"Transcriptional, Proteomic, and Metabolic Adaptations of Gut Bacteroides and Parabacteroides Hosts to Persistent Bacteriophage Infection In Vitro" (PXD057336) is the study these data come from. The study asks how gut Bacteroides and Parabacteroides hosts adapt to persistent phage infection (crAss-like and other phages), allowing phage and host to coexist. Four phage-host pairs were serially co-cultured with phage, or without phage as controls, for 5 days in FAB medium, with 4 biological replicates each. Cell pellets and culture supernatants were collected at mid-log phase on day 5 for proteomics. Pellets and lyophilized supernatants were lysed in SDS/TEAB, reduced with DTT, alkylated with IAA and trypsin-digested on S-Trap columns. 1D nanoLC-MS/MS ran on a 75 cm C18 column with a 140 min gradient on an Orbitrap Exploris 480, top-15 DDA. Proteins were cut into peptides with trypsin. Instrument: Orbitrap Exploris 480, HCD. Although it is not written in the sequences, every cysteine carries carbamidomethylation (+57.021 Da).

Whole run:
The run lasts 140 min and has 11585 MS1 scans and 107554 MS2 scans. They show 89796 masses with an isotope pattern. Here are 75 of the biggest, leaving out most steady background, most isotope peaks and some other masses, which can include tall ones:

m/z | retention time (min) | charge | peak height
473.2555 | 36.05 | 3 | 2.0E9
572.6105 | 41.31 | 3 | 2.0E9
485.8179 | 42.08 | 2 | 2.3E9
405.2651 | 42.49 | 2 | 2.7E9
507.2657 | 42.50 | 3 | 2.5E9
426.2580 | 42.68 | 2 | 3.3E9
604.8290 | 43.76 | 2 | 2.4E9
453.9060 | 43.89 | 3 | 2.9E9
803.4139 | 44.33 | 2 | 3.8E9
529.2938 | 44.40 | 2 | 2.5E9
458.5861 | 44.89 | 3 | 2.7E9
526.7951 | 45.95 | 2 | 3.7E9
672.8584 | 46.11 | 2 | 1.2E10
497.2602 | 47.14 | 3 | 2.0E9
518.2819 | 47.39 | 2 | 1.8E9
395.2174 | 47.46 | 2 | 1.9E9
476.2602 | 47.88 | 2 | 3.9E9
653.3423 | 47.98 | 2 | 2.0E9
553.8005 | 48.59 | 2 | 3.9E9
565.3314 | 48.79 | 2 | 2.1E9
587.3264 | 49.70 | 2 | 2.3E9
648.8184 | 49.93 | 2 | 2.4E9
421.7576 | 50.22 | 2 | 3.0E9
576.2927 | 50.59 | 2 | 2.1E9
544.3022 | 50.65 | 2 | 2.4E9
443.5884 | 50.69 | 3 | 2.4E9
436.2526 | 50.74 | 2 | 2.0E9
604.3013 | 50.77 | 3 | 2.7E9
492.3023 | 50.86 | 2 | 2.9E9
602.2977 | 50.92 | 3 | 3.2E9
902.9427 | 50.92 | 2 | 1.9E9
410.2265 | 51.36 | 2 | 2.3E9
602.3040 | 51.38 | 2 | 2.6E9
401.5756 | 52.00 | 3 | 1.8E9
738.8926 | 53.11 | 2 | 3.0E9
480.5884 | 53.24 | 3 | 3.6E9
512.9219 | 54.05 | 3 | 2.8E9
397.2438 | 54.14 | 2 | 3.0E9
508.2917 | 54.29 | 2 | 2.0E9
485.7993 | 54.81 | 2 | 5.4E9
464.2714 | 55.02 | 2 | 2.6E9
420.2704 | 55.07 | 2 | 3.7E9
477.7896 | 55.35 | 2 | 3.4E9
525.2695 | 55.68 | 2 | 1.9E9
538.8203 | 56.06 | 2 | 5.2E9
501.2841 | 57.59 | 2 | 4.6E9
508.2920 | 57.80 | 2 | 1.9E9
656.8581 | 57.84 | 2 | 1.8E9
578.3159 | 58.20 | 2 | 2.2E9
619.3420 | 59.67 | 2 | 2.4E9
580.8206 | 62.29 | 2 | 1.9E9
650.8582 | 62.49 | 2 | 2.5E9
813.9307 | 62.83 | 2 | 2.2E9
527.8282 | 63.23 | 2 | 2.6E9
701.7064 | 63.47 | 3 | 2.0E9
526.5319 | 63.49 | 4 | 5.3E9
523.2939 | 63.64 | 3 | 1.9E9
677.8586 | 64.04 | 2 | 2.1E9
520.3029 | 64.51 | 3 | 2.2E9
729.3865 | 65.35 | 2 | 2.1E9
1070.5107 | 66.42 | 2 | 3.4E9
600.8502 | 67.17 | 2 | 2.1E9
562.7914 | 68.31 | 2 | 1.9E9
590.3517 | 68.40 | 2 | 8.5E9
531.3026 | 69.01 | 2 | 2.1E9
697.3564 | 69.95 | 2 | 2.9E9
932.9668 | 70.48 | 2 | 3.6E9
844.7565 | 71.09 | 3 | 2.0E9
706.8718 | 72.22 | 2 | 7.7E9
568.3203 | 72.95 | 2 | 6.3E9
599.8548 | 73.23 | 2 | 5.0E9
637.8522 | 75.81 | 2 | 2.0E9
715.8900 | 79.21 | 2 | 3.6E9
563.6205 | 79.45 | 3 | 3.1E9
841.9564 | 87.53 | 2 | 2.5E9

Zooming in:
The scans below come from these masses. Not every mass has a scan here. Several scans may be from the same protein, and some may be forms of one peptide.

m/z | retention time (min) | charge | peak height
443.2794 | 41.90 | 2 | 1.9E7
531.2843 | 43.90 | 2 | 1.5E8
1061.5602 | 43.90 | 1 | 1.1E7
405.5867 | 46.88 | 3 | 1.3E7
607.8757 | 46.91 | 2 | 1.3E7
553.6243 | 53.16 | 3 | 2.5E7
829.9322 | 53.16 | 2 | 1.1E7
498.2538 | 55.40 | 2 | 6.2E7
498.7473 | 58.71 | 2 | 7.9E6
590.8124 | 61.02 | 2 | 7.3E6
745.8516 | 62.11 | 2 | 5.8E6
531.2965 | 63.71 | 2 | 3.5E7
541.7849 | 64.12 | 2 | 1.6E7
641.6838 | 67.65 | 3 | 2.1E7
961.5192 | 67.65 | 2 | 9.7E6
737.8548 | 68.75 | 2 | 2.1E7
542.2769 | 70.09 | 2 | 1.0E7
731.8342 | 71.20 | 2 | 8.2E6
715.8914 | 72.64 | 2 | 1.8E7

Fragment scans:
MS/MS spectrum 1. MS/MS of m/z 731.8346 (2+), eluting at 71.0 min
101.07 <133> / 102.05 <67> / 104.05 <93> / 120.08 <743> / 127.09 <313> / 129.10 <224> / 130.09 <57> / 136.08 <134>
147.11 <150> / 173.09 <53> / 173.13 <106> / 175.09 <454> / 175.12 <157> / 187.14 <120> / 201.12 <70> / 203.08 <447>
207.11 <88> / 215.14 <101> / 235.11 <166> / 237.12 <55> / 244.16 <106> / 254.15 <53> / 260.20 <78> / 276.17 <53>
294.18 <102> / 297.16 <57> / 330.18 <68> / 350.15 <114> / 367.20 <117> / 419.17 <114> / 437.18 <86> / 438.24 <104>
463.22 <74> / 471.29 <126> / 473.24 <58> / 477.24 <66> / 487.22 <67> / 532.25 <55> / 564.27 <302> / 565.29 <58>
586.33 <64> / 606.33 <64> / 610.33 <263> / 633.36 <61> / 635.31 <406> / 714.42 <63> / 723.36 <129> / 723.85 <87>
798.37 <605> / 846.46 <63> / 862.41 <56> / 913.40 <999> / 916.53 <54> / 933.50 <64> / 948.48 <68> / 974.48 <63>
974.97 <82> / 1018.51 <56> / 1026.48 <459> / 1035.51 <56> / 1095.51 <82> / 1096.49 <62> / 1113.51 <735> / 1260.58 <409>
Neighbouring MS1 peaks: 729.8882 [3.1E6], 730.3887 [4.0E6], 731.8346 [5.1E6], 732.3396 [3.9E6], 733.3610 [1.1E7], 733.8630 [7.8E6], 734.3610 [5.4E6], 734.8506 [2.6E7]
Peptide matches: {"AMFSLDYASNSTR": "confident, 99%"}
Source protein: TonB-dependent receptor plug domain protein (HMPREF2531_04563, A0A139KUR8, Bacteroides intestinalis)
Assignments:
| m/z | ion |
|---|---|
| 104.05 | Imm-M |
| 120.08 | Imm-F |
| 136.08 | Imm-Y |
| 173.13 | int SL-CO |
| 175.09 | a2 |
| 175.12 | y1 |
| 201.12 | int SL |
| 203.08 | b2 |
| 207.11 | int FS-CO |
| 235.11 | int FS |
| 276.17 | y2 |
| 350.15 | b3 |
| 419.17 | b4-H2O |
| 437.18 | b4 |
| 463.22 | int FSLD |
| 477.24 | y4 |
| 564.27 | y5 |
| 635.31 | y6 |
| 798.37 | y7 |
| 913.40 | y8 |
| 1026.48 | y9 |
| 1095.51 | y10-H2O |
| 1096.49 | y10-NH3 |
| 1113.51 | y10 |
| 1260.58 | y11 |

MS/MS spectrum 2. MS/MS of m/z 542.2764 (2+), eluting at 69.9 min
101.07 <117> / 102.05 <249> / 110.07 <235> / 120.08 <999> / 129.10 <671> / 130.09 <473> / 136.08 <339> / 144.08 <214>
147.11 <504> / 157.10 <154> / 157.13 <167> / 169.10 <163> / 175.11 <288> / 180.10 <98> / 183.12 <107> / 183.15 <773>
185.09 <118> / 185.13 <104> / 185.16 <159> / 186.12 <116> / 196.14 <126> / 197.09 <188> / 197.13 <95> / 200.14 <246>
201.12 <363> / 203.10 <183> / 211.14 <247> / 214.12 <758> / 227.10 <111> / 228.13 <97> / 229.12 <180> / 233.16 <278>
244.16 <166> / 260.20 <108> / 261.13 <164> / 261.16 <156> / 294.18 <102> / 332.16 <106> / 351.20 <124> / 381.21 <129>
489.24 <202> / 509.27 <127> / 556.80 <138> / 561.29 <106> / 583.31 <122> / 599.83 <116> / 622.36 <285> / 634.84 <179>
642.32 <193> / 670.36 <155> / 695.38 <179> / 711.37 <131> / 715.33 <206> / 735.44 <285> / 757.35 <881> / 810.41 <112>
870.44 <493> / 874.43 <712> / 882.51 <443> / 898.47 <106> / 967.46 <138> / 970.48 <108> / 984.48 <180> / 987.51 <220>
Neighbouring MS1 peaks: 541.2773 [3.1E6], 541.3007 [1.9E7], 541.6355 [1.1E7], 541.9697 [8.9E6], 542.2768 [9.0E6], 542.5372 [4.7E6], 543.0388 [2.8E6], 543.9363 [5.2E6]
Peptide matches: {"VNIN(+0.98)GSFGFK": "confident, 99%"}
Source protein: TonB-dependent receptor plug domain protein (HMPREF2531_04563, A0A139KUR8, Bacteroides intestinalis)
Assignments:
| m/z | ion |
|---|---|
| 120.08 | Imm-F |
| 129.10 | y1-H2O |
| 130.09 | y1-NH3 |
| 147.11 | y1 |
| 186.12 | a2 |
| 197.09 | b2-NH3 |
| 214.12 | b2 |
| 294.18 | y2 |
| 351.20 | y3 |
| 642.32 | y6 |
| 715.33 | b7-H2O |
| 757.35 | y7 |
| 870.44 | y8 |
| 967.46 | y9-NH3 |
| 984.48 | y9 |

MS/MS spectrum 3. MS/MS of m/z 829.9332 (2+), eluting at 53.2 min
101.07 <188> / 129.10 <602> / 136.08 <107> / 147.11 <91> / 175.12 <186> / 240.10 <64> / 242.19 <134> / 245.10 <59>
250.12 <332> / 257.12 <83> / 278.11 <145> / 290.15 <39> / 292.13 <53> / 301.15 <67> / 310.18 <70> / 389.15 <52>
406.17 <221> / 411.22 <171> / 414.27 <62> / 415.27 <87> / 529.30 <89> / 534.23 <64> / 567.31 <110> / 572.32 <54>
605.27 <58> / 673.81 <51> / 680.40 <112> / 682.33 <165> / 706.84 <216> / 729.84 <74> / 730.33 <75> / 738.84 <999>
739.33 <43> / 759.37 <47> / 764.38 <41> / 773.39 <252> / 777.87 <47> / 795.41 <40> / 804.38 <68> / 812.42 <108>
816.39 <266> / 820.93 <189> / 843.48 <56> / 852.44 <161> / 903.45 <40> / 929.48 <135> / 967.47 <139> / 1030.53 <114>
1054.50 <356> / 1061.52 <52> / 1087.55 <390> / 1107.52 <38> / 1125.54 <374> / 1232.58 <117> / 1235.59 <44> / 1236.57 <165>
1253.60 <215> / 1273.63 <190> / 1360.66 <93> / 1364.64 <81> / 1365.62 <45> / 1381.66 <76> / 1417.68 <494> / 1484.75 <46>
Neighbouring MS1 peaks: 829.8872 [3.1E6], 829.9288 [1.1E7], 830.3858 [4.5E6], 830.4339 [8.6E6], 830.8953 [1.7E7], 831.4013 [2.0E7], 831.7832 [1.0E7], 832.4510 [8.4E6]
Peptide matches: {"LKGSWGTLGNQNLDR": "confident, 99%"}
Source protein: TonB-dependent receptor plug domain protein (HMPREF2531_04563, A0A139KUR8, Bacteroides intestinalis)
Assignments:
| m/z | ion |
|---|---|
| 101.07 | Imm-Q |
| 175.12 | y1 |
| 242.19 | b2 |
| 290.15 | y2 |
| 572.32 | b5 |
| 759.37 | y6 |
| 764.38 | y14-H2O++ |
| 773.39 | y14++ |
| 816.39 | y7 |
| 820.93 | prec-H2O++ |
| 929.48 | y8 |
| 1030.53 | y9 |
| 1087.55 | y10 |
| 1273.63 | y11 |
| 1360.66 | y12 |
| 1417.68 | y13 |
| 1484.75 | b14 |
Probably mixed in: NYQQASDGDLGVTYK, charge 2, m/z 829.88; its peaks: y1 147.11, b2 278.11, y2 310.18, b3 406.17, y3 411.22, b4 534.23, y5 567.31, b5 605.27, y6 680.40, y8 852.44, y9 967.47, y10 1054.50, y11 1125.54, y12 1253.60, y13 1381.66

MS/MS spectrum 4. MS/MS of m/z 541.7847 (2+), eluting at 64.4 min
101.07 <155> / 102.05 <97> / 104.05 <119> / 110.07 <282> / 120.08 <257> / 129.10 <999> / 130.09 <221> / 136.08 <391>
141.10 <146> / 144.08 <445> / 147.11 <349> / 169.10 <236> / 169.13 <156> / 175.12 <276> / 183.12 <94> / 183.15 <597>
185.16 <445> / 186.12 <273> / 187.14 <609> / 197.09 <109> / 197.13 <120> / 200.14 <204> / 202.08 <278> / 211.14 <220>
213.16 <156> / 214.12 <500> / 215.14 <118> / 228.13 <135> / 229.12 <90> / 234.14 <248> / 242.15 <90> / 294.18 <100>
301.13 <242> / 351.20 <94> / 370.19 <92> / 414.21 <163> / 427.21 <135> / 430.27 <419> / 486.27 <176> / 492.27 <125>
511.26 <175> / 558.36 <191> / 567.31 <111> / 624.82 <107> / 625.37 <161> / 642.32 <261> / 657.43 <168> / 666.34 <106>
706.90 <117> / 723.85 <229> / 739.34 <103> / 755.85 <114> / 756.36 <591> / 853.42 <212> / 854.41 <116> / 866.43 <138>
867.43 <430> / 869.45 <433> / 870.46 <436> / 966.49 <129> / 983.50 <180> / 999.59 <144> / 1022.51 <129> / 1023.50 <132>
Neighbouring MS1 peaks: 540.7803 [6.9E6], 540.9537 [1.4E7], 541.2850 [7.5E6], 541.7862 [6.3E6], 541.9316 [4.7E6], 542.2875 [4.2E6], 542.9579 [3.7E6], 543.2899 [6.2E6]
Relative to scan 2, the neutral mass is about 0.98 Da lighter. Shared peaks include scan 2's b2, y1, y2, y3 and y6. Shifted by that mass: scan 2's y7 to 756.36, y8 to 869.45, y9 to 983.50.
Peptide matches: {"VNINGSFGFK": "confident, 99%"}
Source protein: TonB-dependent receptor plug domain protein (HMPREF2531_04563, A0A139KUR8, Bacteroides intestinalis)
Assignments:
| m/z | ion |
|---|---|
| 120.08 | Imm-F |
| 129.10 | y1-H2O |
| 130.09 | y1-NH3 |
| 147.11 | y1 |
| 186.12 | a2 |
| 197.09 | b2-NH3 |
| 214.12 | b2 |
| 294.18 | y2 |
| 351.20 | y3 |
| 642.32 | y6 |
| 739.34 | y7-NH3 |
| 756.36 | y7 |
| 869.45 | y8 |
| 983.50 | y9 |

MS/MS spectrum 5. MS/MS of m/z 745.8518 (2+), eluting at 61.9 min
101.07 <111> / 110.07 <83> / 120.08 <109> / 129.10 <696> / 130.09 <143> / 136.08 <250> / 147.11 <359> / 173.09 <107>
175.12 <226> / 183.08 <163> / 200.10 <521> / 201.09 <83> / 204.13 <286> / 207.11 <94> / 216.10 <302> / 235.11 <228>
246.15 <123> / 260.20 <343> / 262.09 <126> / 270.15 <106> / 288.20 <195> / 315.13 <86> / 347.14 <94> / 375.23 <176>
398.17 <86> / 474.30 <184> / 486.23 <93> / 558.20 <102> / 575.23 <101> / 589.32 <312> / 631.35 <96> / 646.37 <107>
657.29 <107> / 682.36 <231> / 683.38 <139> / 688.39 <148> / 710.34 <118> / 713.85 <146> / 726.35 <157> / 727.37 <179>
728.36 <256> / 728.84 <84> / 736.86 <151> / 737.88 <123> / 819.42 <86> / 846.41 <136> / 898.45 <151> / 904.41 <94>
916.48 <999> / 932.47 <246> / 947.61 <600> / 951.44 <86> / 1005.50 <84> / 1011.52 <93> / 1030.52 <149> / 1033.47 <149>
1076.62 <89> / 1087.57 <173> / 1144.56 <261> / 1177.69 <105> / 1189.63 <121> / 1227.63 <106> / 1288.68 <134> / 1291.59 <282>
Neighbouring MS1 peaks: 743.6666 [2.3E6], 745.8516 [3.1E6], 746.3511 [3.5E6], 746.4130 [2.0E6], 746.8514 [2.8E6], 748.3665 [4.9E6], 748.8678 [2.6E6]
Peptide matches: {"AQM(+15.99)NNPMVDVDLK": "confident, 99%"}
Source protein: a variant or close relative of TonB-dependent receptor plug domain protein (HMPREF2531_04563, A0A139KUR8, Bacteroides intestinalis)
Assignments:
| m/z | ion |
|---|---|
| 101.07 | Imm-Q |
| 129.10 | y1-H2O |
| 130.09 | y1-NH3 |
| 147.11 | y1 |
| 183.08 | b2-NH3 |
| 200.10 | b2 |
| 260.20 | y2 |
| 347.14 | b3 |
| 375.23 | y3 |
| 474.30 | y4 |
| 558.20 | b5-NH3 |
| 575.23 | b5 |
| 589.32 | y5 |
| 657.29 | int PMVDVD |
| 688.39 | y6 |
| 710.34 | y12++ |
| 819.42 | y7 |
| 916.48 | y8 |
| 1030.52 | y9 |
| 1144.56 | y10 |
| 1291.59 | y11 |
Probably mixed in: AENTEPLHIALVGK, charge 2, m/z 746.41; its peaks: b2 201.09, y2 204.13, b3 315.13, y9 947.61, b9 1005.50, y11 1177.69, b12 1288.68

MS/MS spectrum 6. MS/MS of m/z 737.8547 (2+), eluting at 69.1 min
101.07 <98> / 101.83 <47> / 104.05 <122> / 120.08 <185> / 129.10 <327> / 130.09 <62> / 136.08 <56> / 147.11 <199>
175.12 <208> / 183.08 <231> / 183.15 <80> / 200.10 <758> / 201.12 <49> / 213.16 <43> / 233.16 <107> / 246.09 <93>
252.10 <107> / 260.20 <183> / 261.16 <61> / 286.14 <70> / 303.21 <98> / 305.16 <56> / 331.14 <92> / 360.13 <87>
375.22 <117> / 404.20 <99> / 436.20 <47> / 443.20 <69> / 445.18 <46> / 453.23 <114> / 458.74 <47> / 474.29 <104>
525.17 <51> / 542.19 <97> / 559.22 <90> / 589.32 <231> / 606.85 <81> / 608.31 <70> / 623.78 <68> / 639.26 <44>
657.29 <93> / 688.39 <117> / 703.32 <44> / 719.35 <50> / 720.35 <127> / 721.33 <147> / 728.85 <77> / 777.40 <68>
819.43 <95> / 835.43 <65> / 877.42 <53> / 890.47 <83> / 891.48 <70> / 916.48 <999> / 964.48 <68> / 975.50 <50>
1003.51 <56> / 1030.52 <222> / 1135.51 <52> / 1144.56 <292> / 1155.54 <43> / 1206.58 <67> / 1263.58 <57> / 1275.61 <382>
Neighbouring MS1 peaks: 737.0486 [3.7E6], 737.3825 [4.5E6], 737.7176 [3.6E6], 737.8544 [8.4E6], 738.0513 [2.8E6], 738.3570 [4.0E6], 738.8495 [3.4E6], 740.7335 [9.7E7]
Compared with scan 5, the neutral mass is about 15.99 Da lighter. Recurring here: that scan's y3, y4, y5, y6, y7, y8, y9 and y10. Shifted by that mass: that scan's b3 to 331.14, b5 to 559.22, y11 to 1275.61.
Peptide matches: {"AQMNNPMVDVDLK": "confident, 99%"}
Source protein: a variant or close relative of TonB-dependent receptor plug domain protein (HMPREF2531_04563, A0A139KUR8, Bacteroides intestinalis)
Assignments:
| m/z | ion |
|---|---|
| 101.07 | Imm-Q |
| 104.05 | Imm-M |
| 129.10 | y1-H2O |
| 130.09 | y1-NH3 |
| 147.11 | y1 |
| 183.08 | b2-NH3 |
| 200.10 | b2 |
| 246.09 | int MN |
| 260.20 | y2 |
| 331.14 | b3 |
| 360.13 | int MNN |
| 375.22 | y3 |
| 443.20 | int PMVD |
| 445.18 | b4 |
| 458.74 | y8++ |
| 474.29 | y4 |
| 559.22 | b5 |
| 589.32 | y5 |
| 639.26 | b6-NH3 |
| 657.29 | int PMVDVD |
| 688.39 | y6 |
| 728.85 | prec-H2O++ |
| 819.43 | y7 |
| 916.48 | y8 |
| 1030.52 | y9 |
| 1144.56 | y10 |
| 1275.61 | y11 |
Probably mixed in: FLKEVCLLNQENIMDSKK, charge 3, m/z 737.05; its peaks: y5 608.31, b6 777.40, y7 835.43, y8 964.48, y10 1206.58

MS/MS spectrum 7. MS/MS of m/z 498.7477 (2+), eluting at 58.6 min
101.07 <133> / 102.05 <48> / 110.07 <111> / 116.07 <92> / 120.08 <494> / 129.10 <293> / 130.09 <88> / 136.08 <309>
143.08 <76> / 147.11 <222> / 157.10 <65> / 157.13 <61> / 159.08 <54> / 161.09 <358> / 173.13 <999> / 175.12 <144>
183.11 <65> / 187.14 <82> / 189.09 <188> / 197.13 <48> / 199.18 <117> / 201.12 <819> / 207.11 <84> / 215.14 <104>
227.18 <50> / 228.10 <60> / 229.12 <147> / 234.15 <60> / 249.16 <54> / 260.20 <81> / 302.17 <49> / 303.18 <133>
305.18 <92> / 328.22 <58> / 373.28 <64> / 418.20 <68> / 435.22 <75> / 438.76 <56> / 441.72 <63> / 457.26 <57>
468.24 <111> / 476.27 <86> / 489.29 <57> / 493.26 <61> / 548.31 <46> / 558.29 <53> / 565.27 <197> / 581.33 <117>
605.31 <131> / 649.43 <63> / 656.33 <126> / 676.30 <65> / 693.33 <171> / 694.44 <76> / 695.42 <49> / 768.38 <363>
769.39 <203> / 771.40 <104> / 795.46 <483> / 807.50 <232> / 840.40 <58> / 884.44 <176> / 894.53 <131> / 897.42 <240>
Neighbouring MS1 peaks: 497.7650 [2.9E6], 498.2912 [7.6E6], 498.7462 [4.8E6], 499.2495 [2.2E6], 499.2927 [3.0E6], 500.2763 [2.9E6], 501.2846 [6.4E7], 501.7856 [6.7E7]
Peptide matches: {"VGFQFN(+0.98)GAR": "fairly confident, 95%"}
Source protein: TonB-dependent receptor plug domain protein (HMPREF2531_04563, A0A139KUR8, Bacteroides intestinalis)
Assignments:
| m/z | ion |
|---|---|
| 101.07 | Imm-Q |
| 120.08 | Imm-F |
| 129.10 | a2 |
| 157.10 | b2 |
| 175.12 | y1 |
| 303.18 | y3 |
| 418.20 | y4 |
| 565.27 | y5 |
| 693.33 | y6 |
| 840.40 | y7 |
| 897.42 | y8 |

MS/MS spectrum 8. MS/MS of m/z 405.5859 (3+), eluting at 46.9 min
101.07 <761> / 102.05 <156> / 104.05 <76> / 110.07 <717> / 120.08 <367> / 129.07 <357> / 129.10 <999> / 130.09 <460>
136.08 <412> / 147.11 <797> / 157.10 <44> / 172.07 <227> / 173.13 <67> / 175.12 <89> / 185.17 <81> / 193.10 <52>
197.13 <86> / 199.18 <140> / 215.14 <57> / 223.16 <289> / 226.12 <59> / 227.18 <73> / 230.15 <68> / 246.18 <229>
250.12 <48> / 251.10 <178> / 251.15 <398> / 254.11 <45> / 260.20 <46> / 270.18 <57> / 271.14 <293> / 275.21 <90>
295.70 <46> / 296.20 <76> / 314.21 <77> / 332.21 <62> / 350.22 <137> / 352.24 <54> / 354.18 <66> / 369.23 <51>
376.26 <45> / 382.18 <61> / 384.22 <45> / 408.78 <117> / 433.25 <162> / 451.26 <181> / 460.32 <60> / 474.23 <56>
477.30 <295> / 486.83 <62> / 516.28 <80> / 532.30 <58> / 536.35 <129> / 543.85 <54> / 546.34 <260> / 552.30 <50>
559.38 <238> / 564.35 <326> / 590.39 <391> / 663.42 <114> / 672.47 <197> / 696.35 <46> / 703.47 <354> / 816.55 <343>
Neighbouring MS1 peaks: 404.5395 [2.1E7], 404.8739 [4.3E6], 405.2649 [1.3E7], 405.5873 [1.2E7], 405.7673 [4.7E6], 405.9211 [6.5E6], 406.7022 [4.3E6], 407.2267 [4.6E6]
Peptide matches: {"GANGVIIITTKK": "fairly confident, 90%", "GANGVILITTKK": "doubtful, 10%"}
Source protein: TonB-dependent receptor plug domain protein (HMPREF2531_04563, A0A139KUR8, Bacteroides intestinalis)
Assignments, taking the likeliest candidate:
| m/z | ion |
|---|---|
| 101.07 | a2 |
| 129.07 | b2 |
| 129.10 | y1-H2O |
| 130.09 | y1-NH3 |
| 147.11 | y1 |
| 230.15 | y4-H2O++ |
| 270.18 | int GVI |
| 271.14 | int NGV |
| 275.21 | y2 |
| 295.70 | y5++ |
| 352.24 | y6++ |
| 376.26 | y3 |
| 382.18 | b5-NH3 |
| 384.22 | int NGVI |
| 408.78 | y7++ |
| 477.30 | y4 |
| 486.83 | y9++ |
| 543.85 | y10++ |
| 590.39 | y5 |
| 703.47 | y6 |
| 816.55 | y7 |
Probably mixed in: HLVTIVK, charge 2, m/z 405.26; its peaks: y2 246.18, b2 251.15, b3 350.22, b4 451.26, y5 559.38, b5 564.35, b6 663.42, y6 672.47

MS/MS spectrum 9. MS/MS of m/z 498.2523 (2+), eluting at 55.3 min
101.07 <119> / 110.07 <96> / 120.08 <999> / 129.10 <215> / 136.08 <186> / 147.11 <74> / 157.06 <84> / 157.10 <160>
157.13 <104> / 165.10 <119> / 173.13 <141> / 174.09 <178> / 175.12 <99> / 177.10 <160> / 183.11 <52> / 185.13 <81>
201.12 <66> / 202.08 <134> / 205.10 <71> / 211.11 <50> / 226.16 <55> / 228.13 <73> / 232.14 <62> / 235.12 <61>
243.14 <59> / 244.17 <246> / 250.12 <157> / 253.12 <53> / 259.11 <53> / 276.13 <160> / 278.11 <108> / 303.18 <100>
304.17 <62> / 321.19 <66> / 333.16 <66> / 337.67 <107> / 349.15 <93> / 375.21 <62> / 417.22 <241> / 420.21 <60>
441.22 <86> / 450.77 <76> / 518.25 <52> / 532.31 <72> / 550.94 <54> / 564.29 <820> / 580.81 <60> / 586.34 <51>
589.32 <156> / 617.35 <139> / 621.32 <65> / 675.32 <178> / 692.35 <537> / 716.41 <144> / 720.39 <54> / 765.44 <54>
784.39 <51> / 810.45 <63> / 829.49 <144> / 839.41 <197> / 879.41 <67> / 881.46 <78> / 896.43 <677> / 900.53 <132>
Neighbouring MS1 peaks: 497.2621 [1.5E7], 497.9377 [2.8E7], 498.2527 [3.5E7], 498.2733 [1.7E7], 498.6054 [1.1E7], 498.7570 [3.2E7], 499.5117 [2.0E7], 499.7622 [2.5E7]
Relative to scan 7, the neutral mass is about 0.99 Da lighter. Recurring here: that scan's b2, y1 and y3. Moved by the same mass: that scan's y4 to 417.22, y5 to 564.29, y6 to 692.35, y7 to 839.41, y8 to 896.43.
Peptide matches: {"VGFQFNGAR": "fairly confident, 90%"}
Source protein: TonB-dependent receptor plug domain protein (HMPREF2531_04563, A0A139KUR8, Bacteroides intestinalis)
Assignments:
| m/z | ion |
|---|---|
| 101.07 | Imm-Q |
| 120.08 | Imm-F |
| 129.10 | a2 |
| 157.10 | b2 |
| 175.12 | y1 |
| 177.10 | int GF-CO |
| 205.10 | int GF |
| 276.13 | int FQ |
| 303.18 | y3 |
| 304.17 | b3 |
| 333.16 | int GFQ |
| 417.22 | y4 |
| 420.21 | y7++ |
| 564.29 | y5 |
| 675.32 | b6-H2O |
| 692.35 | y6 |
| 839.41 | y7 |
| 879.41 | y8-NH3 |
| 896.43 | y8 |
Probably mixed in: NSINYALVNKMPK, charge 3, m/z 497.94; its peaks: y1 147.11, b2 202.08, y2 244.17, y3 375.21, y5 617.35, y6 716.41, y7 829.49, y8 900.53

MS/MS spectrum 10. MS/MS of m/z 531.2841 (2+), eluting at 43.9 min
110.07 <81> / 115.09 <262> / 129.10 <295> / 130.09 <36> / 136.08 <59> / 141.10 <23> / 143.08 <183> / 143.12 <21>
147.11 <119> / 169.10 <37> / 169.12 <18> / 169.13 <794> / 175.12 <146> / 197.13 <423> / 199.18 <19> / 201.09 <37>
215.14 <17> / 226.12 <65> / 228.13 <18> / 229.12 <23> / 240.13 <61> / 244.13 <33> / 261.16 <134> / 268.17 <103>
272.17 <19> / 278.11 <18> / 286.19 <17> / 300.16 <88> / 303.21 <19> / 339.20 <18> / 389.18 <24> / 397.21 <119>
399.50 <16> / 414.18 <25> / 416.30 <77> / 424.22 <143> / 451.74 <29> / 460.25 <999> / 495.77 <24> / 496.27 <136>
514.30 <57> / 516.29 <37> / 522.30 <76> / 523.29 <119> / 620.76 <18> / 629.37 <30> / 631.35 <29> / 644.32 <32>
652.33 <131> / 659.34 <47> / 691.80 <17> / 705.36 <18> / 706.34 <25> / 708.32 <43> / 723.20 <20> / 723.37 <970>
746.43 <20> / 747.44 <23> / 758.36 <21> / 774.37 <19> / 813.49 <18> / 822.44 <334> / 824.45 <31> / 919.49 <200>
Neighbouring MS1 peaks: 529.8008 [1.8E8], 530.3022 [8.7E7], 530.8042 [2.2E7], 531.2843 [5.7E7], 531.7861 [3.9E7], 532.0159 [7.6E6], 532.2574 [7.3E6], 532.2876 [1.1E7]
Peptide matches: {"AAPVAEVYNK": "confident, 99%"}
Source protein: TonB-dependent receptor plug domain protein (HMPREF2531_04563, A0A139KUR8, Bacteroides intestinalis)
Assignments:
| m/z | ion |
|---|---|
| 115.09 | a2 |
| 129.10 | y1-H2O |
| 130.09 | y1-NH3 |
| 136.08 | Imm-Y |
| 141.10 | int AP-CO |
| 143.08 | b2 |
| 147.11 | y1 |
| 169.10 | int AP |
| 169.13 | int PV-CO |
| 197.13 | int PV |
| 201.09 | int AE |
| 229.12 | int EV |
| 240.13 | b3 |
| 244.13 | y2-NH3 |
| 261.16 | y2 |
| 268.17 | int APV |
| 278.11 | int YN |
| 300.16 | int VAE |
| 339.20 | b4 |
| 397.21 | int PVAE |
| 424.22 | y3 |
| 451.74 | y8-NH3++ |
| 460.25 | y8++ |
| 495.77 | y9++ |
| 496.27 | int PVAEV |
| 523.29 | y4 |
| 652.33 | y5 |
| 659.34 | int PVAEVY |
| 705.36 | y6-H2O |
| 706.34 | y6-NH3 |
| 723.37 | y6 |
| 822.44 | y7 |
| 919.49 | y8 |

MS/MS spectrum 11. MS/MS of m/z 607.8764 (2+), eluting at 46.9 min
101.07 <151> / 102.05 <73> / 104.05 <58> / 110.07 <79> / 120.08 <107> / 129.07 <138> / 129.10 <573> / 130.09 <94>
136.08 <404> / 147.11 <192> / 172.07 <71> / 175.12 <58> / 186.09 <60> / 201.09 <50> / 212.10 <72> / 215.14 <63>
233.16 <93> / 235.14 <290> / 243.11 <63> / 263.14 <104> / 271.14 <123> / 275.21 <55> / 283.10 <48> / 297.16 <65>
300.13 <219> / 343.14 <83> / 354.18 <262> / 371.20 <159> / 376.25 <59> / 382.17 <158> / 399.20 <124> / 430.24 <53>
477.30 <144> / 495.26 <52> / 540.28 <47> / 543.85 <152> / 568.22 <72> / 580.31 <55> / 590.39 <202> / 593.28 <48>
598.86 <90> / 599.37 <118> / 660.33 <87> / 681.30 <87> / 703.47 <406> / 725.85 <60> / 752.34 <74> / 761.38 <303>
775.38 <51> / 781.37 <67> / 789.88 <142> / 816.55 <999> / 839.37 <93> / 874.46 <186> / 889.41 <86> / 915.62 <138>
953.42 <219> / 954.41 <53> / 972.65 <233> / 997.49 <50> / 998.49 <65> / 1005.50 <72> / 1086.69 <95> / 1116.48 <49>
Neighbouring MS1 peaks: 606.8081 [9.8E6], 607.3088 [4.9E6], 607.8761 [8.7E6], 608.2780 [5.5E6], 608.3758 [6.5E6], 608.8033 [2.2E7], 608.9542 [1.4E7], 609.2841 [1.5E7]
Same neutral mass as scan 8, at another charge and at about the same time. Recurring here: that scan's y1, y2, y3, y4, y5, y6, y7 and y10++.
Peptide matches: {"GANGVIIITTKK": "fairly confident, 90%", "GANGVILITTKK": "doubtful, 10%"}
Source protein: TonB-dependent receptor plug domain protein (HMPREF2531_04563, A0A139KUR8, Bacteroides intestinalis)
Assignments, taking the likeliest candidate:
| m/z | ion |
|---|---|
| 101.07 | a2 |
| 129.07 | b2 |
| 129.10 | y1-H2O |
| 130.09 | y1-NH3 |
| 147.11 | y1 |
| 172.07 | int NG |
| 186.09 | int AN |
| 215.14 | int IT |
| 243.11 | b3 |
| 271.14 | int NGV |
| 275.21 | y2 |
| 283.10 | b4-NH3 |
| 300.13 | b4 |
| 371.20 | a5 |
| 376.25 | y3 |
| 382.17 | b5-NH3 |
| 399.20 | b5 |
| 477.30 | y4 |
| 495.26 | b6-NH3 |
| 543.85 | y10++ |
| 590.39 | y5 |
| 599.37 | prec-NH3++ |
| 703.47 | y6 |
| 816.55 | y7 |
| 915.62 | y8 |
| 972.65 | y9 |
| 1086.69 | y10 |
Probably mixed in: VYNSALNM(+15.99)CK, charge 2, m/z 608.27; its peaks: b2 263.14, y4 568.22, y5 681.30, y6 752.34, y7 839.37, y8 953.42, y9 1116.48

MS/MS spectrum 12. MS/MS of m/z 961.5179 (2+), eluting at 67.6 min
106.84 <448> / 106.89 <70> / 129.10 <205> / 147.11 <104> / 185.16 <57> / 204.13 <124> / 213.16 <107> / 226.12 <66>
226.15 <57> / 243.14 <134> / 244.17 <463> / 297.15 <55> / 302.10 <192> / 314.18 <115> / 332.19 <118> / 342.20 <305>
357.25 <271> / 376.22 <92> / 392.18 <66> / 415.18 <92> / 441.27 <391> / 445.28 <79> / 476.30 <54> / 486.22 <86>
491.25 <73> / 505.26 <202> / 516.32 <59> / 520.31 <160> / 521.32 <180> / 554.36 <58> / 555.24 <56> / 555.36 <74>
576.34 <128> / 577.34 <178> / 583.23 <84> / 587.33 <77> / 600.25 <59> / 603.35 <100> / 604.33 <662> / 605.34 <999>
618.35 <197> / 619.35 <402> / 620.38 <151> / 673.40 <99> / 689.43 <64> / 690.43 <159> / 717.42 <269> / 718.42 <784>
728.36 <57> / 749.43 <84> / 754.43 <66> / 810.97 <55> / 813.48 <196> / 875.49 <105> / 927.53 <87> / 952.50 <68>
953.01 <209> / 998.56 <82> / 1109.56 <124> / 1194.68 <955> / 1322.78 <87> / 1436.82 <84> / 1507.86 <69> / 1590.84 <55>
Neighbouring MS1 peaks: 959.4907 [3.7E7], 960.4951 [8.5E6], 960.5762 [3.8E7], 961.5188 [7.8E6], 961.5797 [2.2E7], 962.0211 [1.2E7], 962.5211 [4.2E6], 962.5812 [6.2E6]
Peptide matches: {"GDEIANKPVANPLSALQGK": "confident, 99%"}
Source protein: TonB-dependent receptor plug domain protein (HMPREF2531_04563, A0A139KUR8, Bacteroides intestinalis)
Assignments:
| m/z | ion |
|---|---|
| 129.10 | y1-H2O |
| 147.11 | y1 |
| 204.13 | y2 |
| 302.10 | b3 |
| 314.18 | y3-H2O |
| 332.19 | y3 |
| 415.18 | b4 |
| 445.28 | y4 |
| 486.22 | b5 |
| 516.32 | y5 |
| 583.23 | b6-NH3 |
| 603.35 | y6 |
| 728.36 | b7 |
| 754.43 | y15++ |
| 810.97 | y16++ |
| 813.48 | y8 |
| 875.49 | y17++ |
| 927.53 | y9 |
| 953.01 | prec-NH3++ |
| 998.56 | y10 |
| 1109.56 | b11 |
| 1194.68 | y12 |
| 1322.78 | y13 |
| 1436.82 | y14 |
| 1507.86 | y15 |
| 1590.84 | b16 |

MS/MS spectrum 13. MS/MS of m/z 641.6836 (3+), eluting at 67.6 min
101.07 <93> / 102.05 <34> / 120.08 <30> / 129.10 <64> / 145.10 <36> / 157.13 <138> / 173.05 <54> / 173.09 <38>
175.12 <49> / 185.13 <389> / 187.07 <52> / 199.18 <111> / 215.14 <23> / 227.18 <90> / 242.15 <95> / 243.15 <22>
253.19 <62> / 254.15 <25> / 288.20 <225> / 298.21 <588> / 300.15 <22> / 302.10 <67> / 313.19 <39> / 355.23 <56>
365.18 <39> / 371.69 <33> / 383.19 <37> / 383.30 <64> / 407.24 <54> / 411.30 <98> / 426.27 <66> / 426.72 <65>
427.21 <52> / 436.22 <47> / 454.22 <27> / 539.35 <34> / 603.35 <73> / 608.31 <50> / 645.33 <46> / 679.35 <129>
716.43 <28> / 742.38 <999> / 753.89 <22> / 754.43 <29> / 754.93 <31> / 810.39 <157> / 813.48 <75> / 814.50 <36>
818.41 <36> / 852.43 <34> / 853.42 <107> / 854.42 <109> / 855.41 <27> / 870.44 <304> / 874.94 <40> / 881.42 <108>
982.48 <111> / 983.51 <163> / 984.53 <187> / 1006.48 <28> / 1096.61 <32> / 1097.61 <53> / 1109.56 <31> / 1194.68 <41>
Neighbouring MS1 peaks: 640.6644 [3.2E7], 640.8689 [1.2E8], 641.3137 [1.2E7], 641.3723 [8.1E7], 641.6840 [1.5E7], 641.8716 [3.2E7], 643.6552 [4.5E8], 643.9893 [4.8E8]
Peptide matches: {"GDEIANKPVANPLSALQGK with an M+1 precursor": "fairly confident, 90%"}
Source protein: TonB-dependent receptor plug domain protein (HMPREF2531_04563, A0A139KUR8, Bacteroides intestinalis)
Assignments:
| m/z | ion |
|---|---|
| 101.07 | Imm-Q |
| 102.05 | Imm-E |
| 129.10 | y1-H2O |
| 173.05 | b2 |
| 302.10 | b3 |
| 407.24 | y8++ |
| 603.35 | y6 |
| 716.43 | y7 |
| 754.43 | y15++ |
| 754.93 | y15++ iso1 |
| 813.48 | y8 |
| 1109.56 | b11 |
| 1194.68 | y12 |

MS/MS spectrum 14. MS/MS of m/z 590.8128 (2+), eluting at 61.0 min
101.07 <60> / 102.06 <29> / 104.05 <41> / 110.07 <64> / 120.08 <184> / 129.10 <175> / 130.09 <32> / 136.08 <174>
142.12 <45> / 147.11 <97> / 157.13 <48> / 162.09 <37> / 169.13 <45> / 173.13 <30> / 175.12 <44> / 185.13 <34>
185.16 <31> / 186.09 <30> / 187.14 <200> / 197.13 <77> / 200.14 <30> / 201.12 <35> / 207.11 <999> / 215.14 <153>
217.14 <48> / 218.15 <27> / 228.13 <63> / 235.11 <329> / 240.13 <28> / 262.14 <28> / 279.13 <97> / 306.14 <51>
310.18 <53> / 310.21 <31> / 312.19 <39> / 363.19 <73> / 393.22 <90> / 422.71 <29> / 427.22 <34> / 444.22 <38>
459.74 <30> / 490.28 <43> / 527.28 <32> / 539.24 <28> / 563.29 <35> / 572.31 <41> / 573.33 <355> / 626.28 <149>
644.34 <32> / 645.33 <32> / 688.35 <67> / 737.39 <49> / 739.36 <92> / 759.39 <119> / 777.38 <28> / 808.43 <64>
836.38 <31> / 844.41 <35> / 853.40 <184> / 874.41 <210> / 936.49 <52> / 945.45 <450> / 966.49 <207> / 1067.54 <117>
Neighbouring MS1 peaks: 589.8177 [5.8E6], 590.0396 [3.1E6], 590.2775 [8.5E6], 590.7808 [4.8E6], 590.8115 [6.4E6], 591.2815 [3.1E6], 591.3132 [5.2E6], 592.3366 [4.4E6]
Peptide matches: {"ITLNISNDYK": "confident, 99%"}
Source protein: TonB-dependent receptor plug domain protein (HMPREF2531_04563, A0A139KUR8, Bacteroides intestinalis)
Assignments:
| m/z | ion |
|---|---|
| 129.10 | y1-H2O |
| 130.09 | y1-NH3 |
| 136.08 | Imm-Y |
| 147.11 | y1 |
| 187.14 | a2 |
| 197.13 | b2-H2O |
| 215.14 | b2 |
| 310.18 | y2 |
| 310.21 | b3-H2O |
| 539.24 | y4 |
| 626.28 | y5 |
| 739.36 | y6 |
| 836.38 | y7-NH3 |
| 853.40 | y7 |
| 966.49 | y8 |
| 1067.54 | y9 |
Probably mixed in: SFADADPLTDK, charge 2, m/z 590.28; its peaks: b2 235.11, y2 262.14, b3 306.14, y3 363.19, y5 573.33, y6 688.35, y7 759.39, y8 874.41, y9 945.45

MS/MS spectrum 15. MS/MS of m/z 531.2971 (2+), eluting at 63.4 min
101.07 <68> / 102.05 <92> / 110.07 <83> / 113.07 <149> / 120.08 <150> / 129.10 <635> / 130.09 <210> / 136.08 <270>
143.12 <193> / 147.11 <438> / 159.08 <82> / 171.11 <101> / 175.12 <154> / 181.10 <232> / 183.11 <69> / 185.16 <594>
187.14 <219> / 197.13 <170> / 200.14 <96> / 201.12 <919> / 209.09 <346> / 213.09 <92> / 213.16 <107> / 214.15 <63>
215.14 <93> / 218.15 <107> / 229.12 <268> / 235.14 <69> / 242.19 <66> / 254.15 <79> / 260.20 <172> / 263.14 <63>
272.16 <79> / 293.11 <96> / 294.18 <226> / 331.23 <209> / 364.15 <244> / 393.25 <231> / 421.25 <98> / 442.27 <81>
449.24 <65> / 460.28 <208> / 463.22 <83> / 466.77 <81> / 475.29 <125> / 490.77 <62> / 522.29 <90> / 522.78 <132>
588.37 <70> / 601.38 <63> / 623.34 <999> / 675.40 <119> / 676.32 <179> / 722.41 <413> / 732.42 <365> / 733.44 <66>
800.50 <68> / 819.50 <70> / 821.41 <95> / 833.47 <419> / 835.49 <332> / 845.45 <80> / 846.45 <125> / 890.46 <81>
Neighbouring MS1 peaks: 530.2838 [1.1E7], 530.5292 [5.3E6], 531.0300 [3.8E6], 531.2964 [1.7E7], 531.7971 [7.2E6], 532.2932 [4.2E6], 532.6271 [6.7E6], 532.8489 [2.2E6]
Peptide matches: {"DLTGSITNIK": "confident, 99%"}
Source protein: TonB-dependent receptor plug domain protein (HMPREF2531_04563, A0A139KUR8, Bacteroides intestinalis)
Assignments:
| m/z | ion |
|---|---|
| 129.10 | y1-H2O |
| 130.09 | y1-NH3 |
| 147.11 | y1 |
| 201.12 | a2 |
| 229.12 | b2 |
| 242.19 | y2-H2O |
| 254.15 | int LTG-H2O |
| 260.20 | y2 |
| 272.16 | int LTG |
| 475.29 | y4 |
| 522.29 | prec-H2O++ |
| 588.37 | y5 |
| 675.40 | y6 |
| 732.42 | y7 |
| 833.47 | y8 |
Probably mixed in: EPLVYEAIK, charge 2, m/z 531.30; its peaks: y3 331.23, y4 460.28, y5 623.34, y6 722.41, y7 835.49

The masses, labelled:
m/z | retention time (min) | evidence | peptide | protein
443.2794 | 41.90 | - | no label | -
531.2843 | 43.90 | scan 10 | AAPVAEVYNK | TonB-dependent receptor plug domain protein (A0A139KUR8)
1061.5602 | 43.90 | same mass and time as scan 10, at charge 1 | AAPVAEVYNK | TonB-dependent receptor plug domain protein (A0A139KUR8)
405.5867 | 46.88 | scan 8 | GANGVIIITTKK | TonB-dependent receptor plug domain protein (A0A139KUR8)
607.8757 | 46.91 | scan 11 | GANGVIIITTKK | TonB-dependent receptor plug domain protein (A0A139KUR8)
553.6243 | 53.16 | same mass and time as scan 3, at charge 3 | LKGSWGTLGNQNLDR | TonB-dependent receptor plug domain protein (A0A139KUR8)
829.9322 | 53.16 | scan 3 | LKGSWGTLGNQNLDR | TonB-dependent receptor plug domain protein (A0A139KUR8)
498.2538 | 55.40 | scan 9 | VGFQFNGAR | TonB-dependent receptor plug domain protein (A0A139KUR8)
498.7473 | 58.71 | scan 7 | VGFQFN(+0.98)GAR | TonB-dependent receptor plug domain protein (A0A139KUR8)
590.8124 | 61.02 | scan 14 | ITLNISNDYK | TonB-dependent receptor plug domain protein (A0A139KUR8)
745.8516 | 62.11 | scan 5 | AQM(+15.99)NNPMVDVDLK | a variant or close relative of TonB-dependent receptor plug domain protein (A0A139KUR8)
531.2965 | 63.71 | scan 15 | DLTGSITNIK | TonB-dependent receptor plug domain protein (A0A139KUR8)
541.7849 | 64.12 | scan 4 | VNINGSFGFK | TonB-dependent receptor plug domain protein (A0A139KUR8)
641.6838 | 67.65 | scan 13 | GDEIANKPVANPLSALQGK with an M+1 precursor | TonB-dependent receptor plug domain protein (A0A139KUR8)
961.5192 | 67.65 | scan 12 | GDEIANKPVANPLSALQGK | TonB-dependent receptor plug domain protein (A0A139KUR8)
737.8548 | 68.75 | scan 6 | AQMNNPMVDVDLK | a variant or close relative of TonB-dependent receptor plug domain protein (A0A139KUR8)
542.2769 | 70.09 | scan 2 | VNIN(+0.98)GSFGFK | TonB-dependent receptor plug domain protein (A0A139KUR8)
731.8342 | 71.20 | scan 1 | AMFSLDYASNSTR | TonB-dependent receptor plug domain protein (A0A139KUR8)
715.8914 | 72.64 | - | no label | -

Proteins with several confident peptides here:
- Scans 1, 2, 3, 4, 5, 6, 7, 8, 9, 10, 11, 12, 13, 14 and 15: 10 peptides of TonB-dependent receptor plug domain protein (HMPREF2531_04563, A0A139KUR8, Bacteroides intestinalis) or of its close relatives.